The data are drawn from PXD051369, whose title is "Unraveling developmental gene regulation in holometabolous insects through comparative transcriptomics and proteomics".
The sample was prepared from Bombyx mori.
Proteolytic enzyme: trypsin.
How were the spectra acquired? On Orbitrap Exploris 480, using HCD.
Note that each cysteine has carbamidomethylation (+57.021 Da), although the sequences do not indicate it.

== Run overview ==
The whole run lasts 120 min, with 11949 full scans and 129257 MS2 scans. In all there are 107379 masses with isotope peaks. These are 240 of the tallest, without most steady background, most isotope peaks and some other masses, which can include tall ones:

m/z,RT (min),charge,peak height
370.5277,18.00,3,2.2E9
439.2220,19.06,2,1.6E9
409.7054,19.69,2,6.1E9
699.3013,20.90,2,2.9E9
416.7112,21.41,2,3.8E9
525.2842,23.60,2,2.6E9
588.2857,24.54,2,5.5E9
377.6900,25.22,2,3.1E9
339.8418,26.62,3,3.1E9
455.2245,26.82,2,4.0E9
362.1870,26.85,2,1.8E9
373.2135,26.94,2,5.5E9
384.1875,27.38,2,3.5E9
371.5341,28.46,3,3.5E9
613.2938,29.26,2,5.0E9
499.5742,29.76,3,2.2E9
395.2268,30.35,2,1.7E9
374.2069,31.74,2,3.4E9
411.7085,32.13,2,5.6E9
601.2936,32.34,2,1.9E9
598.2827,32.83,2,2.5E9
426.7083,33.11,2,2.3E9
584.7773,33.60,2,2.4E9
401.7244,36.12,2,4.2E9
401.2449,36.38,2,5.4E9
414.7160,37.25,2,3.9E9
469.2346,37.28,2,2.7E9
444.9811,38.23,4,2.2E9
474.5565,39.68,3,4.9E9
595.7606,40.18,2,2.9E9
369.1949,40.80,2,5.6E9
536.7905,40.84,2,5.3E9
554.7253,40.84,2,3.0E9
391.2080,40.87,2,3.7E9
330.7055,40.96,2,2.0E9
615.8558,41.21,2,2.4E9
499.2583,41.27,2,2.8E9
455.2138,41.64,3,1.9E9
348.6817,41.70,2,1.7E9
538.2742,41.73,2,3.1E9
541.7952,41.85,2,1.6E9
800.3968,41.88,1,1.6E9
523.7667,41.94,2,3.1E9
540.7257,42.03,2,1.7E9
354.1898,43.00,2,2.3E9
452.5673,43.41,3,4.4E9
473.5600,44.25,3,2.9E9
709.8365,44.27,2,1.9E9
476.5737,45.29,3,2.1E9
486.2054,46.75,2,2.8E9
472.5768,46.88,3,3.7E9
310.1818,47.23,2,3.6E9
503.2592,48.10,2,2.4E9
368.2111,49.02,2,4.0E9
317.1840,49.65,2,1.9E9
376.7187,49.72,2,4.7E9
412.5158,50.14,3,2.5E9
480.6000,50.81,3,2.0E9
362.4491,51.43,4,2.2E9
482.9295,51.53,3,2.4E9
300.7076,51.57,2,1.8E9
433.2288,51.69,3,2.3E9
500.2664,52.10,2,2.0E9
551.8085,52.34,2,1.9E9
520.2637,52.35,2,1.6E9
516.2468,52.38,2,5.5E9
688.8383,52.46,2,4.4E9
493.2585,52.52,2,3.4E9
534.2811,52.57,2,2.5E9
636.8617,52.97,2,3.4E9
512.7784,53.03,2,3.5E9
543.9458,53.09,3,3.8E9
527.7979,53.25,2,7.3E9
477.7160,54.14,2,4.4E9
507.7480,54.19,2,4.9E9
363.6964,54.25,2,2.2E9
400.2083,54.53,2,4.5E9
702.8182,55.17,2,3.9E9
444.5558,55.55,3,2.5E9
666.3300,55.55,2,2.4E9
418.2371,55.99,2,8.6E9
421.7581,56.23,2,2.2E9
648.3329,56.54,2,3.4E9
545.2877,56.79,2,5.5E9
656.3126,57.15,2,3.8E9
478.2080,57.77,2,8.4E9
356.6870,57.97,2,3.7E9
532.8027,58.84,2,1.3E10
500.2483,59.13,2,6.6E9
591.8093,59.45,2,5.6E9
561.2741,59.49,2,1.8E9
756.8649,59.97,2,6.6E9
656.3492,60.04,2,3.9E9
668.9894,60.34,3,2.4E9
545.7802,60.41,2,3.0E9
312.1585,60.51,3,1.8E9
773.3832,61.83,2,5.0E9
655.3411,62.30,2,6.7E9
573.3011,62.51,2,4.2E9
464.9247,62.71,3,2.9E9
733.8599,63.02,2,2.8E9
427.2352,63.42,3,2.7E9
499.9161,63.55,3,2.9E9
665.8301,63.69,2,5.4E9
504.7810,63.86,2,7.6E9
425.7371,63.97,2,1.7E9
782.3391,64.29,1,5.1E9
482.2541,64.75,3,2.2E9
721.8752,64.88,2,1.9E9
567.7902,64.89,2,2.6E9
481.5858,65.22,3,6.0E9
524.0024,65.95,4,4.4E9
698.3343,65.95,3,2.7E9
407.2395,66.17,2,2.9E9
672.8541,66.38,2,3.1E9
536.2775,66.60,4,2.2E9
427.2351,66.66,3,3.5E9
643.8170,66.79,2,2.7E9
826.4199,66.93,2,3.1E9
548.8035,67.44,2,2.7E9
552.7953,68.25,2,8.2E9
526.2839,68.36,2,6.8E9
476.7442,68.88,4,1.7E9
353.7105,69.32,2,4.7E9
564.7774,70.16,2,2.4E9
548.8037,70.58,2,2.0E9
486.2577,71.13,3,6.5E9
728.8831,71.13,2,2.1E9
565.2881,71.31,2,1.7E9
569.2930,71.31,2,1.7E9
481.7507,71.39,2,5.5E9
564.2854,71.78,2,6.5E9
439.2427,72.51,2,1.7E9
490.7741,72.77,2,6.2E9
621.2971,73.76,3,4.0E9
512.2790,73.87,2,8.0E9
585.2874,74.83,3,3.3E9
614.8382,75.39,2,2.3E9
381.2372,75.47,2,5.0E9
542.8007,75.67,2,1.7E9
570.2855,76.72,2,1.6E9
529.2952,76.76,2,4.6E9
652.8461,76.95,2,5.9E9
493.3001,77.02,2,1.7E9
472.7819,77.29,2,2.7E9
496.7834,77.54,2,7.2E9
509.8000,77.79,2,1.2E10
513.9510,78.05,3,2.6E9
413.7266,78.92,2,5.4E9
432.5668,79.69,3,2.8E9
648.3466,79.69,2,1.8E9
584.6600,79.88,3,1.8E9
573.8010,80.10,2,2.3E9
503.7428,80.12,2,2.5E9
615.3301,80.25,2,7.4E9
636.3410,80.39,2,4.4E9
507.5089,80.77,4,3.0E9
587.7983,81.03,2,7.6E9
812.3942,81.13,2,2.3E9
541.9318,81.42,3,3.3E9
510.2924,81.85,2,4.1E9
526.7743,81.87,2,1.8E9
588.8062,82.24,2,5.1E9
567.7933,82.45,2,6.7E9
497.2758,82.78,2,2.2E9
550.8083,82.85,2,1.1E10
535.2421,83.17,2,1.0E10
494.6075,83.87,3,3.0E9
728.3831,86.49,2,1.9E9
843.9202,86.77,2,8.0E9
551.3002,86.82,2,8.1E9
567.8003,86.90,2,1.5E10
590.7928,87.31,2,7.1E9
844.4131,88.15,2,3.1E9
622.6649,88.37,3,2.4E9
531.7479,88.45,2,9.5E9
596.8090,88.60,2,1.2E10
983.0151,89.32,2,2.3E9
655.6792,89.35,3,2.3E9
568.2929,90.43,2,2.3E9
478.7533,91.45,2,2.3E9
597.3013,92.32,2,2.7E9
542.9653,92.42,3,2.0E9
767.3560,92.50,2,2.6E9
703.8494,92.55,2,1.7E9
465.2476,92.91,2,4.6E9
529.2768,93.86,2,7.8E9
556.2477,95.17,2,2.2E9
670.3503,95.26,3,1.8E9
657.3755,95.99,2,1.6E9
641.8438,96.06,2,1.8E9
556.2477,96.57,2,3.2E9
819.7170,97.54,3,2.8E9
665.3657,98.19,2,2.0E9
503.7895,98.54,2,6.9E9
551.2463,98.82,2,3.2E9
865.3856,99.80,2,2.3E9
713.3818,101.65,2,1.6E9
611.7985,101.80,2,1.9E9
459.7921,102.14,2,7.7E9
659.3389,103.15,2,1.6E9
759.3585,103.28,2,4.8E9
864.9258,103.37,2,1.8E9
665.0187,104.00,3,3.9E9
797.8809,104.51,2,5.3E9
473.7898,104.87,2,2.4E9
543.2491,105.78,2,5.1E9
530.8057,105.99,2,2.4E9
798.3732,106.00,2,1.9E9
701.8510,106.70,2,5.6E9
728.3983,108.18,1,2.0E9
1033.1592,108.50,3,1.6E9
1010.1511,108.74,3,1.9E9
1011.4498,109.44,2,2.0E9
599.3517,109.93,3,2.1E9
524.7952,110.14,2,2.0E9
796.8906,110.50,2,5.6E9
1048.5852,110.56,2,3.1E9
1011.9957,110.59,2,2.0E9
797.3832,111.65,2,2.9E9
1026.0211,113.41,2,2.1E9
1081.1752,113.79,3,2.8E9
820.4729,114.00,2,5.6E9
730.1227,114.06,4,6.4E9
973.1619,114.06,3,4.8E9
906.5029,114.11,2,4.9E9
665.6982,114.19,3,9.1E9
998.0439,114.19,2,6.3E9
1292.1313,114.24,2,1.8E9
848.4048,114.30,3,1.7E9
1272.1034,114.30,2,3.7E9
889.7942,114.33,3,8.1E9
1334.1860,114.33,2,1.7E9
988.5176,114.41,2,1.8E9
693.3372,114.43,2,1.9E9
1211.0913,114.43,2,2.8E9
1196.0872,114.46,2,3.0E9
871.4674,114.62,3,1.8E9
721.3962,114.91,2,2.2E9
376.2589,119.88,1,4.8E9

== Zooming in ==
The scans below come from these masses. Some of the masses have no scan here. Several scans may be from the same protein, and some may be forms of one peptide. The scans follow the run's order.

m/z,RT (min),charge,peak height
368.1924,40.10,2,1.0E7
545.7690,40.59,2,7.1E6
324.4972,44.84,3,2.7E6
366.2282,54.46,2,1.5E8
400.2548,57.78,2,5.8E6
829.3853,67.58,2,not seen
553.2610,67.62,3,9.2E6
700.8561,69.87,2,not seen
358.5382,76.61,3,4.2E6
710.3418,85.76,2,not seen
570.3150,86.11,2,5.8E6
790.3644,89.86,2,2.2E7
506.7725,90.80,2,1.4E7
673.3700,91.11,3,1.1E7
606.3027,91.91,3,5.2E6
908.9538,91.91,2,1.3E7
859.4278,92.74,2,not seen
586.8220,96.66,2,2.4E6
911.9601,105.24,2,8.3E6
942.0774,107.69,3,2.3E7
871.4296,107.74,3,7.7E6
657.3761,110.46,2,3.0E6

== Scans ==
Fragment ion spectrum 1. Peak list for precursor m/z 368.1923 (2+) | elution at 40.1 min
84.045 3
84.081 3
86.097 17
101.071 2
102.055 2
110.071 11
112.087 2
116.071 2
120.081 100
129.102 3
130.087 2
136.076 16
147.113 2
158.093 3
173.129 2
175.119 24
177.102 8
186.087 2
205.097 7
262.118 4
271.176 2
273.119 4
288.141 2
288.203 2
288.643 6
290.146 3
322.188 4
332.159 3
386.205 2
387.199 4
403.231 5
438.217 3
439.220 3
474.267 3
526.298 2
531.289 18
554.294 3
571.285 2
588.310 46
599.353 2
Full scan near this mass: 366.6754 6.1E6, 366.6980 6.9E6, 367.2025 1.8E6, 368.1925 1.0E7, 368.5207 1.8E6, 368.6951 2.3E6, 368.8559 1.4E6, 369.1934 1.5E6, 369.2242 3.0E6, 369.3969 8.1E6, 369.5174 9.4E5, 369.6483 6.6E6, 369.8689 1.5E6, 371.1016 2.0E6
Suggested sequence: FGGALDR
Confidence: very high, 99%
What each peak is: Imm-F = 120.08, y6 = 588.31, y1 = 175.12, y5 = 531.29, Imm-L/I = 86.10, a2 = 177.10, b2 = 205.10, y3 = 403.23, y2-NH3 = 273.12, b3 = 262.12, y2 = 290.15, y4 = 474.27, y1-NH3 = 158.09, y3-NH3 = 386.21, int GGA = 186.09, y6-NH3 = 571.29, Imm-R-NH3 = 112.09

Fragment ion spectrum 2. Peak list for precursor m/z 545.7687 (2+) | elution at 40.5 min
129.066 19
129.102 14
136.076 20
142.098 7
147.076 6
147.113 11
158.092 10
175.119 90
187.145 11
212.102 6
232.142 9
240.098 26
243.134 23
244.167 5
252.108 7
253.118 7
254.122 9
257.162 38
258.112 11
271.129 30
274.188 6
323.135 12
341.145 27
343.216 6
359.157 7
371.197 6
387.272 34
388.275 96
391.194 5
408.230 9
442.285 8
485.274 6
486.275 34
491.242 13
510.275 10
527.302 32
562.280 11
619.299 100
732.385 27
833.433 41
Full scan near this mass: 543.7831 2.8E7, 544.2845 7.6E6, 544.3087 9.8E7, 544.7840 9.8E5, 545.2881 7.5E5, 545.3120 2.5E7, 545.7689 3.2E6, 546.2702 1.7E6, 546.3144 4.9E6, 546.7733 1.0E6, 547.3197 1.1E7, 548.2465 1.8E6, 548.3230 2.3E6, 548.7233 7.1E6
Suggested sequence: EQTIGACVGR
Confidence: very high, 99%
What each peak is: y6 = 619.30, y1 = 175.12, y8 = 833.43, b3-H2O = 341.15, y7 = 732.39, b2-H2O = 240.10, int GA = 129.07, y4 = 491.24, b2 = 258.11, y5 = 562.28, y1-NH3 = 158.09, y2 = 232.14, b3 = 359.16

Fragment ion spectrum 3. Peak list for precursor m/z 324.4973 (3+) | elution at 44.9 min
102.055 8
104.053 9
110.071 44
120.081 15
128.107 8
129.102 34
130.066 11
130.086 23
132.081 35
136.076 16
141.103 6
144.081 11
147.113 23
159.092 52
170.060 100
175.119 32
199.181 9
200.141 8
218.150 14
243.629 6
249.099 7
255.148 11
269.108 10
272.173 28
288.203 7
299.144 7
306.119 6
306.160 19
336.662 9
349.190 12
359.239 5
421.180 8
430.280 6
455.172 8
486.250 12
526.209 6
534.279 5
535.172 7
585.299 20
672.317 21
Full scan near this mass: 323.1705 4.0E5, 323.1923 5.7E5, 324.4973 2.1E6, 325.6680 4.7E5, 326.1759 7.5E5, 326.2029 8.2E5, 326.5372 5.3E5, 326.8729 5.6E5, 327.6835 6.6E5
Suggested sequence: WLGEHMAK
Confidence: very high, 99%
What each peak is: Imm-W = 159.09, Imm-H = 110.07, y1-H2O = 129.10, a2 = 272.17, y1 = 147.11, y1-NH3 = 130.09, y6 = 672.32, y2 = 218.15, y4 = 486.25, y3 = 349.19, Imm-M = 104.05, y6^2+ = 336.66, Imm-E = 102.06, y2-H2O = 200.14, int GEHM = 455.17, y5-H2O^2+ = 299.14, y4^2+ = 243.63

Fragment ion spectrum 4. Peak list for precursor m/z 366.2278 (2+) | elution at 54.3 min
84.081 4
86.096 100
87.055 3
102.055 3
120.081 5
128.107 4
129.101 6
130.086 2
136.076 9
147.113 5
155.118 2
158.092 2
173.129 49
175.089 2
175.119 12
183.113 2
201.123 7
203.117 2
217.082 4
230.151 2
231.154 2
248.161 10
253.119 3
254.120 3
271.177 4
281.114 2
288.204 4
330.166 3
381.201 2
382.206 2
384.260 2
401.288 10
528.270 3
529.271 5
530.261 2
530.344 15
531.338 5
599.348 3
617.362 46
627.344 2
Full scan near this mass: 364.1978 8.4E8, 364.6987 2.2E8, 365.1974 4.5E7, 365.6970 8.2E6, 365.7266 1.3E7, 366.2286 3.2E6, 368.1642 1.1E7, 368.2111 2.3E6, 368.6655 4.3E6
Suggested sequence: not identified

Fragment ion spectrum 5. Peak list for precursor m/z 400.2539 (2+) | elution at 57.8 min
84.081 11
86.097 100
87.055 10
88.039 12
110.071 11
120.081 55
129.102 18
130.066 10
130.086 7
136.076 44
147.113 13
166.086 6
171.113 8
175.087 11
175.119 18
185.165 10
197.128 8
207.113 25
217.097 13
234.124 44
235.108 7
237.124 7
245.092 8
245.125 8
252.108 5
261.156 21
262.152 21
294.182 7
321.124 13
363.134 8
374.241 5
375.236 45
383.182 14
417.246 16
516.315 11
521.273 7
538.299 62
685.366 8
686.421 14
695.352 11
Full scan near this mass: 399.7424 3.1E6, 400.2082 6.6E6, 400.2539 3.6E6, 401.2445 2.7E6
Suggested sequence: LGLVGVNK
Confidence: very high, 99%
What each peak is: Imm-L/I = 86.10, y2 = 261.16, y1-H2O = 129.10, y4 = 417.25, y7 = 686.42, y1 = 147.11, y5 = 516.32, Imm-K-NH3 = 84.08, Imm-N = 87.06, b2 = 171.11, y1-NH3 = 130.09

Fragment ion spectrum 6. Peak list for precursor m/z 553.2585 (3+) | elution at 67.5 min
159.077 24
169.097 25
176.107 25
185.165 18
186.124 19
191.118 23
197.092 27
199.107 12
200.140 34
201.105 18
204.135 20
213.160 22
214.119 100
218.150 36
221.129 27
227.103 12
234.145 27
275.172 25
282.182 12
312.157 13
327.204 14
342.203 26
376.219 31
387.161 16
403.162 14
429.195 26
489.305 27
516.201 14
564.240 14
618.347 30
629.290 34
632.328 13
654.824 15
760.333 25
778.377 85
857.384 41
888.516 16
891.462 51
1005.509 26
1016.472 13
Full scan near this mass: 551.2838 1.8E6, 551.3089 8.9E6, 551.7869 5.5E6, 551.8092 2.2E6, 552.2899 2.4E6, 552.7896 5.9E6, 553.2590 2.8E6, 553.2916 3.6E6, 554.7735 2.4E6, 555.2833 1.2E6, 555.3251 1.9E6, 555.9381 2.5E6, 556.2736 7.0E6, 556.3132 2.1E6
Suggested sequence: DAYPEEAHIADLDAK
Confidence: low, 60%
What each peak is: y2 = 218.15, y2-H2O = 200.14, a2 = 159.08, y12^2+ = 654.82, y6 = 632.33
Likely also present: VNICELTAGK, charge 2, m/z 552.79; its peaks: y2 = 204.14, b2 = 214.12, y3 = 275.17, b3 = 327.20, y4 = 376.22, y5 = 489.31, y6 = 618.35, y7 = 778.38, y8 = 891.46, y9 = 1005.51

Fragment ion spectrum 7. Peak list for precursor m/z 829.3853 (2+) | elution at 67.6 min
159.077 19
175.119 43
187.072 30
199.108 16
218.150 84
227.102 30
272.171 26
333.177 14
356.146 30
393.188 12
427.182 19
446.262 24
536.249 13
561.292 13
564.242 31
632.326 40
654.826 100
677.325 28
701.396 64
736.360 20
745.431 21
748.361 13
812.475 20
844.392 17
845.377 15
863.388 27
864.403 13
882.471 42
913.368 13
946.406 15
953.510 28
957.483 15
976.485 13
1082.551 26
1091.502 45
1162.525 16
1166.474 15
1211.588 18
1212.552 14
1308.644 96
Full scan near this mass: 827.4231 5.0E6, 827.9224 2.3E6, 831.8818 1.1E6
Suggested sequence: DAYPEEAHIADLDAK
Confidence: very high, 99%
What each peak is: y12^2+ = 654.83, y12 = 1308.64, y2 = 218.15, y8 = 882.47, y6 = 632.33, int PEEAH = 564.24, b2 = 187.07, int PE = 227.10, int PEE = 356.15, int PEEAHI = 677.33, y9 = 953.51, y10 = 1082.55, y4 = 446.26, y13^2+ = 736.36, int PEEA = 427.18, a2 = 159.08, y11 = 1211.59, int PE-CO = 199.11, y3 = 333.18, y5 = 561.29, b8 = 913.37

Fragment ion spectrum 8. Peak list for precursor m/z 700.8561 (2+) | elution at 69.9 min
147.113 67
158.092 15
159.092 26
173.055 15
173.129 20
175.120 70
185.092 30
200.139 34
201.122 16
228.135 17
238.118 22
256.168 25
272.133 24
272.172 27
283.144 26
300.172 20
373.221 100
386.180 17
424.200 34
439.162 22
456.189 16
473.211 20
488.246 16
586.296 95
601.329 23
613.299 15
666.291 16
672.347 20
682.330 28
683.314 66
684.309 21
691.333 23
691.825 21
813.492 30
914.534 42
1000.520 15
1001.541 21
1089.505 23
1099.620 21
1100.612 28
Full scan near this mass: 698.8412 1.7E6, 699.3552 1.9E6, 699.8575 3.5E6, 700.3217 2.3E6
Suggested sequence: DGEGQTIVLDPTR
Confidence: very high, 99%
What each peak is: y3 = 373.22, y1 = 175.12, y8 = 914.53, y7 = 813.49, y5 = 601.33, y10 = 1099.62, y4 = 488.25, b2 = 173.06, y1-NH3 = 158.09

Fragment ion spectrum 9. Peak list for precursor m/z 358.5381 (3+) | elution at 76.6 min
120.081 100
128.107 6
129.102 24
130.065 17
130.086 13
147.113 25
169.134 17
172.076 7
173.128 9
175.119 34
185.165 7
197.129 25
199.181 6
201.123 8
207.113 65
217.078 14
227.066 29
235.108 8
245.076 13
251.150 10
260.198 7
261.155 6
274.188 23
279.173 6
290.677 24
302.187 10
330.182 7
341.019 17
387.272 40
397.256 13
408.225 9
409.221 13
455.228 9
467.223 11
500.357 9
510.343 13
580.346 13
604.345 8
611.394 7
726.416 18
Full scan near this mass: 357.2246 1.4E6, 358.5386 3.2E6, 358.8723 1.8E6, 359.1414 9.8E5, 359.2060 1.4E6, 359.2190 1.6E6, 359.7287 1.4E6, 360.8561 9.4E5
Suggested sequence: ISFDTIHLK
Confidence: very high, 99%
What each peak is: Imm-F = 120.08, y1 = 147.11, y1-H2O = 129.10, y6 = 726.42, y3 = 397.26, y4 = 510.34, y1-NH3 = 130.09, int DTIH = 467.22, a2 = 173.13, b2 = 201.12, b3-H2O = 330.18, y2 = 260.20, y5 = 611.39

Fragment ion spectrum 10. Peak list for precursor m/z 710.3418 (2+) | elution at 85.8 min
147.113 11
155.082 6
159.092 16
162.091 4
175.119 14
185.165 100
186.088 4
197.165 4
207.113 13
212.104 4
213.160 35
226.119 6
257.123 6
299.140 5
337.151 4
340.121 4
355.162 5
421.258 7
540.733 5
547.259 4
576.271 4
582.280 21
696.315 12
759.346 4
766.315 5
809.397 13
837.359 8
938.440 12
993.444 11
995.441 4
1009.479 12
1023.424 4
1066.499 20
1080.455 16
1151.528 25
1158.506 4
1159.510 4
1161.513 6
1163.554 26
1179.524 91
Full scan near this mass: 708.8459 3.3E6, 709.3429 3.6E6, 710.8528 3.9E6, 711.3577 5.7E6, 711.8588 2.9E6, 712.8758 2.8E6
Suggested sequence: AANPGAELCDFVR
Confidence: very high, 99%
What each peak is: y10 = 1163.55, y10^2+ = 582.28, y9 = 1066.50, y1 = 175.12, y6 = 809.40, y7 = 938.44, y8 = 1009.48, y5 = 696.32, y3 = 421.26, b3 = 257.12, int PGA = 226.12, int PGAE = 355.16, b4-NH3 = 337.15

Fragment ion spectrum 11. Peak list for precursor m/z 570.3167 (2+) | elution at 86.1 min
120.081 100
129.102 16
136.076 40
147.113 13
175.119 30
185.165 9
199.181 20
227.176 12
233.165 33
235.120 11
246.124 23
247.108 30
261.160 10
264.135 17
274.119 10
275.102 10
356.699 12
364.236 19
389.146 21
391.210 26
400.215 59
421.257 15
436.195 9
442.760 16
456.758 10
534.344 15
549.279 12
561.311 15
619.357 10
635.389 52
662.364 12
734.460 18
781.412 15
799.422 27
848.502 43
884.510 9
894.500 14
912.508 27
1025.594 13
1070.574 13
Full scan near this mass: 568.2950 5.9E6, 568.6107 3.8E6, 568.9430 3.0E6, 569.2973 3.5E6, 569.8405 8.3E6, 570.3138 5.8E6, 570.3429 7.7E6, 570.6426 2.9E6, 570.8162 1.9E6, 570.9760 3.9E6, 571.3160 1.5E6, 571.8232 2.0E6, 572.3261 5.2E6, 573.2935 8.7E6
Suggested sequence: QYNVTIFVR
Confidence: very high, 99%
What each peak is: Imm-F = 120.08, y5 = 635.39, y7 = 848.50, Imm-Y = 136.08, int IF-CO = 233.17, y1 = 175.12, b3-NH3 = 389.15, y6 = 734.46, a2 = 264.14, precursor-H2O^2+ = 561.31, y3 = 421.26, y4 = 534.34, b2-H2O = 274.12, b2-NH3 = 275.10, int IF = 261.16

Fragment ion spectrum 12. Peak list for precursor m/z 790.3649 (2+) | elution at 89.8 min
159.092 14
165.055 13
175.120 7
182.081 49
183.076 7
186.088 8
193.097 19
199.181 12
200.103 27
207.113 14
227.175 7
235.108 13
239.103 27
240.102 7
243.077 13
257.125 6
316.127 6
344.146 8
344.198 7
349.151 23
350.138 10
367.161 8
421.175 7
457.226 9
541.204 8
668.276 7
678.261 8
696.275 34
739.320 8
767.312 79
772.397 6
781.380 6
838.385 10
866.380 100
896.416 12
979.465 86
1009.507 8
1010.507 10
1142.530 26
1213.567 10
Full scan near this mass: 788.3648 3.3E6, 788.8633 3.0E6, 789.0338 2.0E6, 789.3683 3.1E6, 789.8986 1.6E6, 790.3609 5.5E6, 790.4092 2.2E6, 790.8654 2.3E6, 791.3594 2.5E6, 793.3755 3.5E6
Suggested sequence: unassigned

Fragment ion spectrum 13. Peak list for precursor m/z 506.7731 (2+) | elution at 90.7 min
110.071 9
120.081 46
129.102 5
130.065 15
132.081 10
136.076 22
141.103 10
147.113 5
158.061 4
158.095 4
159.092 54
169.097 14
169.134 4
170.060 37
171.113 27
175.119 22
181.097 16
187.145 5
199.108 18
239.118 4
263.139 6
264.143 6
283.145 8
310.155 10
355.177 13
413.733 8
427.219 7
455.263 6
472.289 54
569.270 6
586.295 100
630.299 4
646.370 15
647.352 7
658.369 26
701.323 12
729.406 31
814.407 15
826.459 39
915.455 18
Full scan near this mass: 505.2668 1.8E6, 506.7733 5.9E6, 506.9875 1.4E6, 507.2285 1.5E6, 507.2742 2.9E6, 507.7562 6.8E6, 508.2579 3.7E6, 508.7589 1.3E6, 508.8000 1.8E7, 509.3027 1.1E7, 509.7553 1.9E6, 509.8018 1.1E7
Suggested sequence: WPAWPVTR
Confidence: very high, 99%
What each peak is: Imm-W = 159.09, y4 = 472.29, y7 = 826.46, y6 = 729.41, y5 = 658.37, y1 = 175.12, b3 = 355.18, y7^2+ = 413.73, y4-NH3 = 455.26, y1-NH3 = 158.10

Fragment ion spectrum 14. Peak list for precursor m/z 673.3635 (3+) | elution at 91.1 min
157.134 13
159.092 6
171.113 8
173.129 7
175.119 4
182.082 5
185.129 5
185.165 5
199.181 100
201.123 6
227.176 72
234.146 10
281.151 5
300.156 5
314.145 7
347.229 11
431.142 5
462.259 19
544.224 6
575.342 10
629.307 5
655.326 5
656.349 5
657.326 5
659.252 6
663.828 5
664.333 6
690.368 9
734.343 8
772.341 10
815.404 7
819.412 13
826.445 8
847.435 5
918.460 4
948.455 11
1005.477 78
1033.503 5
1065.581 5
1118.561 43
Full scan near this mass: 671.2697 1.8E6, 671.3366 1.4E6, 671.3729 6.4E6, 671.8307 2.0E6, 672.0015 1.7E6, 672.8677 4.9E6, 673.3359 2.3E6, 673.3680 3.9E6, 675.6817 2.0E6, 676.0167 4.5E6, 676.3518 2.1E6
Suggested sequence: RSEPSVVAIVYPFTADHK as its M+2 isotope
Confidence: very low, 35%
What each peak is: b8 = 826.45, y7 = 815.40, b6 = 656.35

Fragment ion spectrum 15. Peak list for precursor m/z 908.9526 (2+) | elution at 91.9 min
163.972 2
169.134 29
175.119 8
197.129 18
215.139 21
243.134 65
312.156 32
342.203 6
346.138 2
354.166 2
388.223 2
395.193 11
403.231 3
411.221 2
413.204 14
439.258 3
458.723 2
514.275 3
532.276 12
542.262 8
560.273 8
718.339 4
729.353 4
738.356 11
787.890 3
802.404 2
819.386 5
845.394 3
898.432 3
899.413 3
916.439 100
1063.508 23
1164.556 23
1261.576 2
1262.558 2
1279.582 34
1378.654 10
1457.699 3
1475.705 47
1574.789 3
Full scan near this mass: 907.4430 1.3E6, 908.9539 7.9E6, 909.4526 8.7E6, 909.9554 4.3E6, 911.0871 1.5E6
Suggested sequence: LEVPVDTFPTGEEVER
Confidence: very high, 99%
What each peak is: y8 = 916.44, b2 = 243.13, y13 = 1475.71, y11 = 1279.58, int PVD = 312.16, int VP-CO = 169.13, y9 = 1063.51, y10 = 1164.56, a2 = 215.14, int VP = 197.13, int PVDT = 413.20, y4 = 532.28, y13^2+ = 738.36, y12 = 1378.65, y1 = 175.12, int PVDTF = 560.27, b3 = 342.20, y7 = 819.39, y13-H2O^2+ = 729.35, y6 = 718.34, y8-NH3 = 899.41, y14^2+ = 787.89, y8-H2O = 898.43, y13-H2O = 1457.70, y3 = 403.23, b4 = 439.26, y11-H2O = 1261.58, y8^2+ = 458.72, y11-NH3 = 1262.56

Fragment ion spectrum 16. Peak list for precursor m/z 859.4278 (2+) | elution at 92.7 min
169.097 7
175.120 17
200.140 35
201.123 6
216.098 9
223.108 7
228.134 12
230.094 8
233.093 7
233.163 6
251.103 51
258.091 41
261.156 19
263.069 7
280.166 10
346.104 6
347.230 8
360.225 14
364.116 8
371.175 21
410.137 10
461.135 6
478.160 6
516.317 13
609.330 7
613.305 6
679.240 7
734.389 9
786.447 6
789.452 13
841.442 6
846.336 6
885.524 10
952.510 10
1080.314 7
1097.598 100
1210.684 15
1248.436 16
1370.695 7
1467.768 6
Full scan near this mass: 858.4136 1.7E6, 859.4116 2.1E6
Suggested sequence: YSPCLPDVQEQLIR
Confidence: high, 90%
What each peak is: y9 = 1097.60, b2 = 251.10, int PC = 258.09, int VQ-CO = 200.14, int PCL = 371.18, y1 = 175.12, y10 = 1210.68, int VQ = 228.13, y7 = 885.52, y12^2+ = 734.39, b2-H2O = 233.09, a2 = 223.11, y6 = 786.45, y12 = 1467.77

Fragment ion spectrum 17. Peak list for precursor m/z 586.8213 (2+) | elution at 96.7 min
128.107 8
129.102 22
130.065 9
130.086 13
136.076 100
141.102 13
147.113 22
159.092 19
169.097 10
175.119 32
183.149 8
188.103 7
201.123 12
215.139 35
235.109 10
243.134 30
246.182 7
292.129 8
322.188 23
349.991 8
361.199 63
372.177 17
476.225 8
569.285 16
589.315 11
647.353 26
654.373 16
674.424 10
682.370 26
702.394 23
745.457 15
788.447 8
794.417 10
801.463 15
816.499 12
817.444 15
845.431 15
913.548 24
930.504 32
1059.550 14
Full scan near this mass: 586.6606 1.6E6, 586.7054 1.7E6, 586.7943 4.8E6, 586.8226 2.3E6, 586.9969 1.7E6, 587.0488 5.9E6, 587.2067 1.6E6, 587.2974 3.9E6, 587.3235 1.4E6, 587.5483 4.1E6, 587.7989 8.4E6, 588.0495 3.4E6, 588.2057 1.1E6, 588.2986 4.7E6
Suggested sequence: IEEVLIDWR
Confidence: very high, 99%
What each peak is: y2 = 361.20, a2 = 215.14, y1 = 175.12, y7 = 930.50, b2 = 243.13, y5 = 702.39, Imm-W = 159.09, b3 = 372.18, y6 = 801.46, y8 = 1059.55, y4 = 589.32, y3 = 476.23

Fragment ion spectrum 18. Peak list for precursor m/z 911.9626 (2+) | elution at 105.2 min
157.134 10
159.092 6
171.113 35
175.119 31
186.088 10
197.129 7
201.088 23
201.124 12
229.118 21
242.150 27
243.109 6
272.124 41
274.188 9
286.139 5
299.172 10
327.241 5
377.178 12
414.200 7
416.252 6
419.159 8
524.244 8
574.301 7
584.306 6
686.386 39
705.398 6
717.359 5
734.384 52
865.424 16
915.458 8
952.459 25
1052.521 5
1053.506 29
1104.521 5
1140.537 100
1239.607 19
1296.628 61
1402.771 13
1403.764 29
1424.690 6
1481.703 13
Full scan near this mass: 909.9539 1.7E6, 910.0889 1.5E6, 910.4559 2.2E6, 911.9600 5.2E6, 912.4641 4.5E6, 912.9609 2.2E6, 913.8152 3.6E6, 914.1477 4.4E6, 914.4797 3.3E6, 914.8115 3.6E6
Suggested sequence: LDLGQGVSTSMPLFSDR
Confidence: high, 90%
What each peak is: y10 = 1140.54, y12 = 1296.63, y6 = 734.38, int LG = 171.11, y1 = 175.12, y9 = 1053.51, y8 = 952.46, b2 = 229.12, y11 = 1239.61, y7 = 865.42, y14 = 1481.70, y3 = 377.18, a2 = 201.12, int LGQ = 299.17, int GQ = 186.09, y4 = 524.24, int DLGQ = 414.20, y13 = 1424.69, b6 = 584.31, int GQG = 243.11, int DLG = 286.14, y6-NH3 = 717.36

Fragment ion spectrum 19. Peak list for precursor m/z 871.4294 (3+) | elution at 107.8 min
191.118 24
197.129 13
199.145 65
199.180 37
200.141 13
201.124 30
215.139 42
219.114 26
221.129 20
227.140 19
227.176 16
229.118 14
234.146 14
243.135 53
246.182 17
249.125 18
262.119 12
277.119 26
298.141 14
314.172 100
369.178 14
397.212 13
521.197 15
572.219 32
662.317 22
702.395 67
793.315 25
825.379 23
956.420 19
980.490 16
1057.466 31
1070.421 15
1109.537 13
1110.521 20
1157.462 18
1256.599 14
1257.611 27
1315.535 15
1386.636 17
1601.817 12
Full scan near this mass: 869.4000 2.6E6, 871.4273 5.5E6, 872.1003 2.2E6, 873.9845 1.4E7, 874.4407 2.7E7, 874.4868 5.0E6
Suggested sequence: FATFEQSTVWEDELGKNPWLSK
Confidence: low, 60%
What each peak is: b2 = 219.11, a2 = 191.12, y2 = 234.15, y13 = 1601.82

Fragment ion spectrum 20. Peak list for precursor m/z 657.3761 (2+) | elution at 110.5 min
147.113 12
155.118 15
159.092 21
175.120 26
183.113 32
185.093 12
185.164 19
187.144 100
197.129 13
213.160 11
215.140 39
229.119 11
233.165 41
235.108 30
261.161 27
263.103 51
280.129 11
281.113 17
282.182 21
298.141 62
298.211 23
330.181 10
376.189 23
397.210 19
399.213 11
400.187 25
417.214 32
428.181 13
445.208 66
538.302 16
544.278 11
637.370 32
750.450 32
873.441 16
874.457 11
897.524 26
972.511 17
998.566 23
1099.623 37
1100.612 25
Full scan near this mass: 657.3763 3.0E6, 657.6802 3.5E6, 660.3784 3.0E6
Suggested sequence: TLTTFIVSLYR
Confidence: very high, 99%
What each peak is: a2 = 187.14, b2 = 215.14, y9 = 1099.62, y5 = 637.37, y6 = 750.45, y1 = 175.12, y7 = 897.52, y8 = 998.57, y4 = 538.30, b2-H2O = 197.13

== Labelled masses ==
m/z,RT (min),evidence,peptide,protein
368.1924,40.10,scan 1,FGGALDR,ATP-citrate synthase (A0A8R2R5N8)
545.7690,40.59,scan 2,EQTIGACVGR,ATP-citrate synthase (A0A8R2R5N8)
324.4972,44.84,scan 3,WLGEHMAK,ATP-citrate synthase (A0A8R2R5N8)
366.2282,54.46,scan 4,not assigned,-
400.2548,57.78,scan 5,LGLVGVNK,ATP-citrate synthase (A0A8R2R5N8)
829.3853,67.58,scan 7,DAYPEEAHIADLDAK,ATP-citrate synthase (A0A8R2R5N8)
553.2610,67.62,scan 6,DAYPEEAHIADLDAK (uncertain),"ATP-citrate synthase (A0A8R2R5N8), if the peptide is right"
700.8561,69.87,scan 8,DGEGQTIVLDPTR,"Elongation factor G, mitochondrial (A0A8R2QS57)"
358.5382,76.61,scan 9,ISFDTIHLK,Rab3 GTPase-activating protein catalytic subunit (A0A8R2LUA3)
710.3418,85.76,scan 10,AANPGAELCDFVR,Rab3 GTPase-activating protein catalytic subunit (A0A8R2LUA3)
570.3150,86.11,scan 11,QYNVTIFVR,ATP-citrate synthase (A0A8R2R5N8)
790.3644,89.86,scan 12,not assigned,-
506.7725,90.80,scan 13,WPAWPVTR,ATP-citrate synthase (A0A8R2R5N8)
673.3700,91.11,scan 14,RSEPSVVAIVYPFTADHK as its M+2 isotope (only a guess),"ATP-citrate synthase (A0A8R2R5N8), if the peptide is right"
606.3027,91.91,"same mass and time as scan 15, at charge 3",LEVPVDTFPTGEEVER,ATP-citrate synthase (A0A8R2R5N8)
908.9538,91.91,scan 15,LEVPVDTFPTGEEVER,ATP-citrate synthase (A0A8R2R5N8)
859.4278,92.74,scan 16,YSPCLPDVQEQLIR,"Elongation factor G, mitochondrial (A0A8R2QS57)"
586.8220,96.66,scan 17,IEEVLIDWR,Rab3 GTPase-activating protein catalytic subunit (A0A8R2LUA3)
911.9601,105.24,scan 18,LDLGQGVSTSMPLFSDR,ATP-citrate synthase (A0A8R2R5N8)
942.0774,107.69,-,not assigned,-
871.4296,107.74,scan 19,FATFEQSTVWEDELGKNPWLSK (uncertain),"ATP-citrate synthase (A0A8R2R5N8), if the peptide is right"
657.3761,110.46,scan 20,TLTTFIVSLYR,ATP-citrate synthase (A0A8R2R5N8)

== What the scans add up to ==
- Scans 1, 2, 3, 5, 7, 11, 13, 15, 18 and 20: 10 peptides of ATP-citrate synthase (A0A8R2R5N8). These scans cover residues 68-75, 83-100, 151-166, 180-190, 245-259, 370-378, 469-485, 924-930 and 987-994 of its 1087 residues. Scans 6, 14 and 19 may belong here too.
- Scans 8 and 16: 2 peptides of Elongation factor G, mitochondrial (A0A8R2QS57). These scans cover residues 332-344 and 717-730 of its 747 residues.
- Scans 9, 10 and 17: 3 peptides of Rab3 GTPase-activating protein catalytic subunit (A0A8R2LUA3). These scans cover residues 28-36, 185-193 and 612-624 of its 818 residues.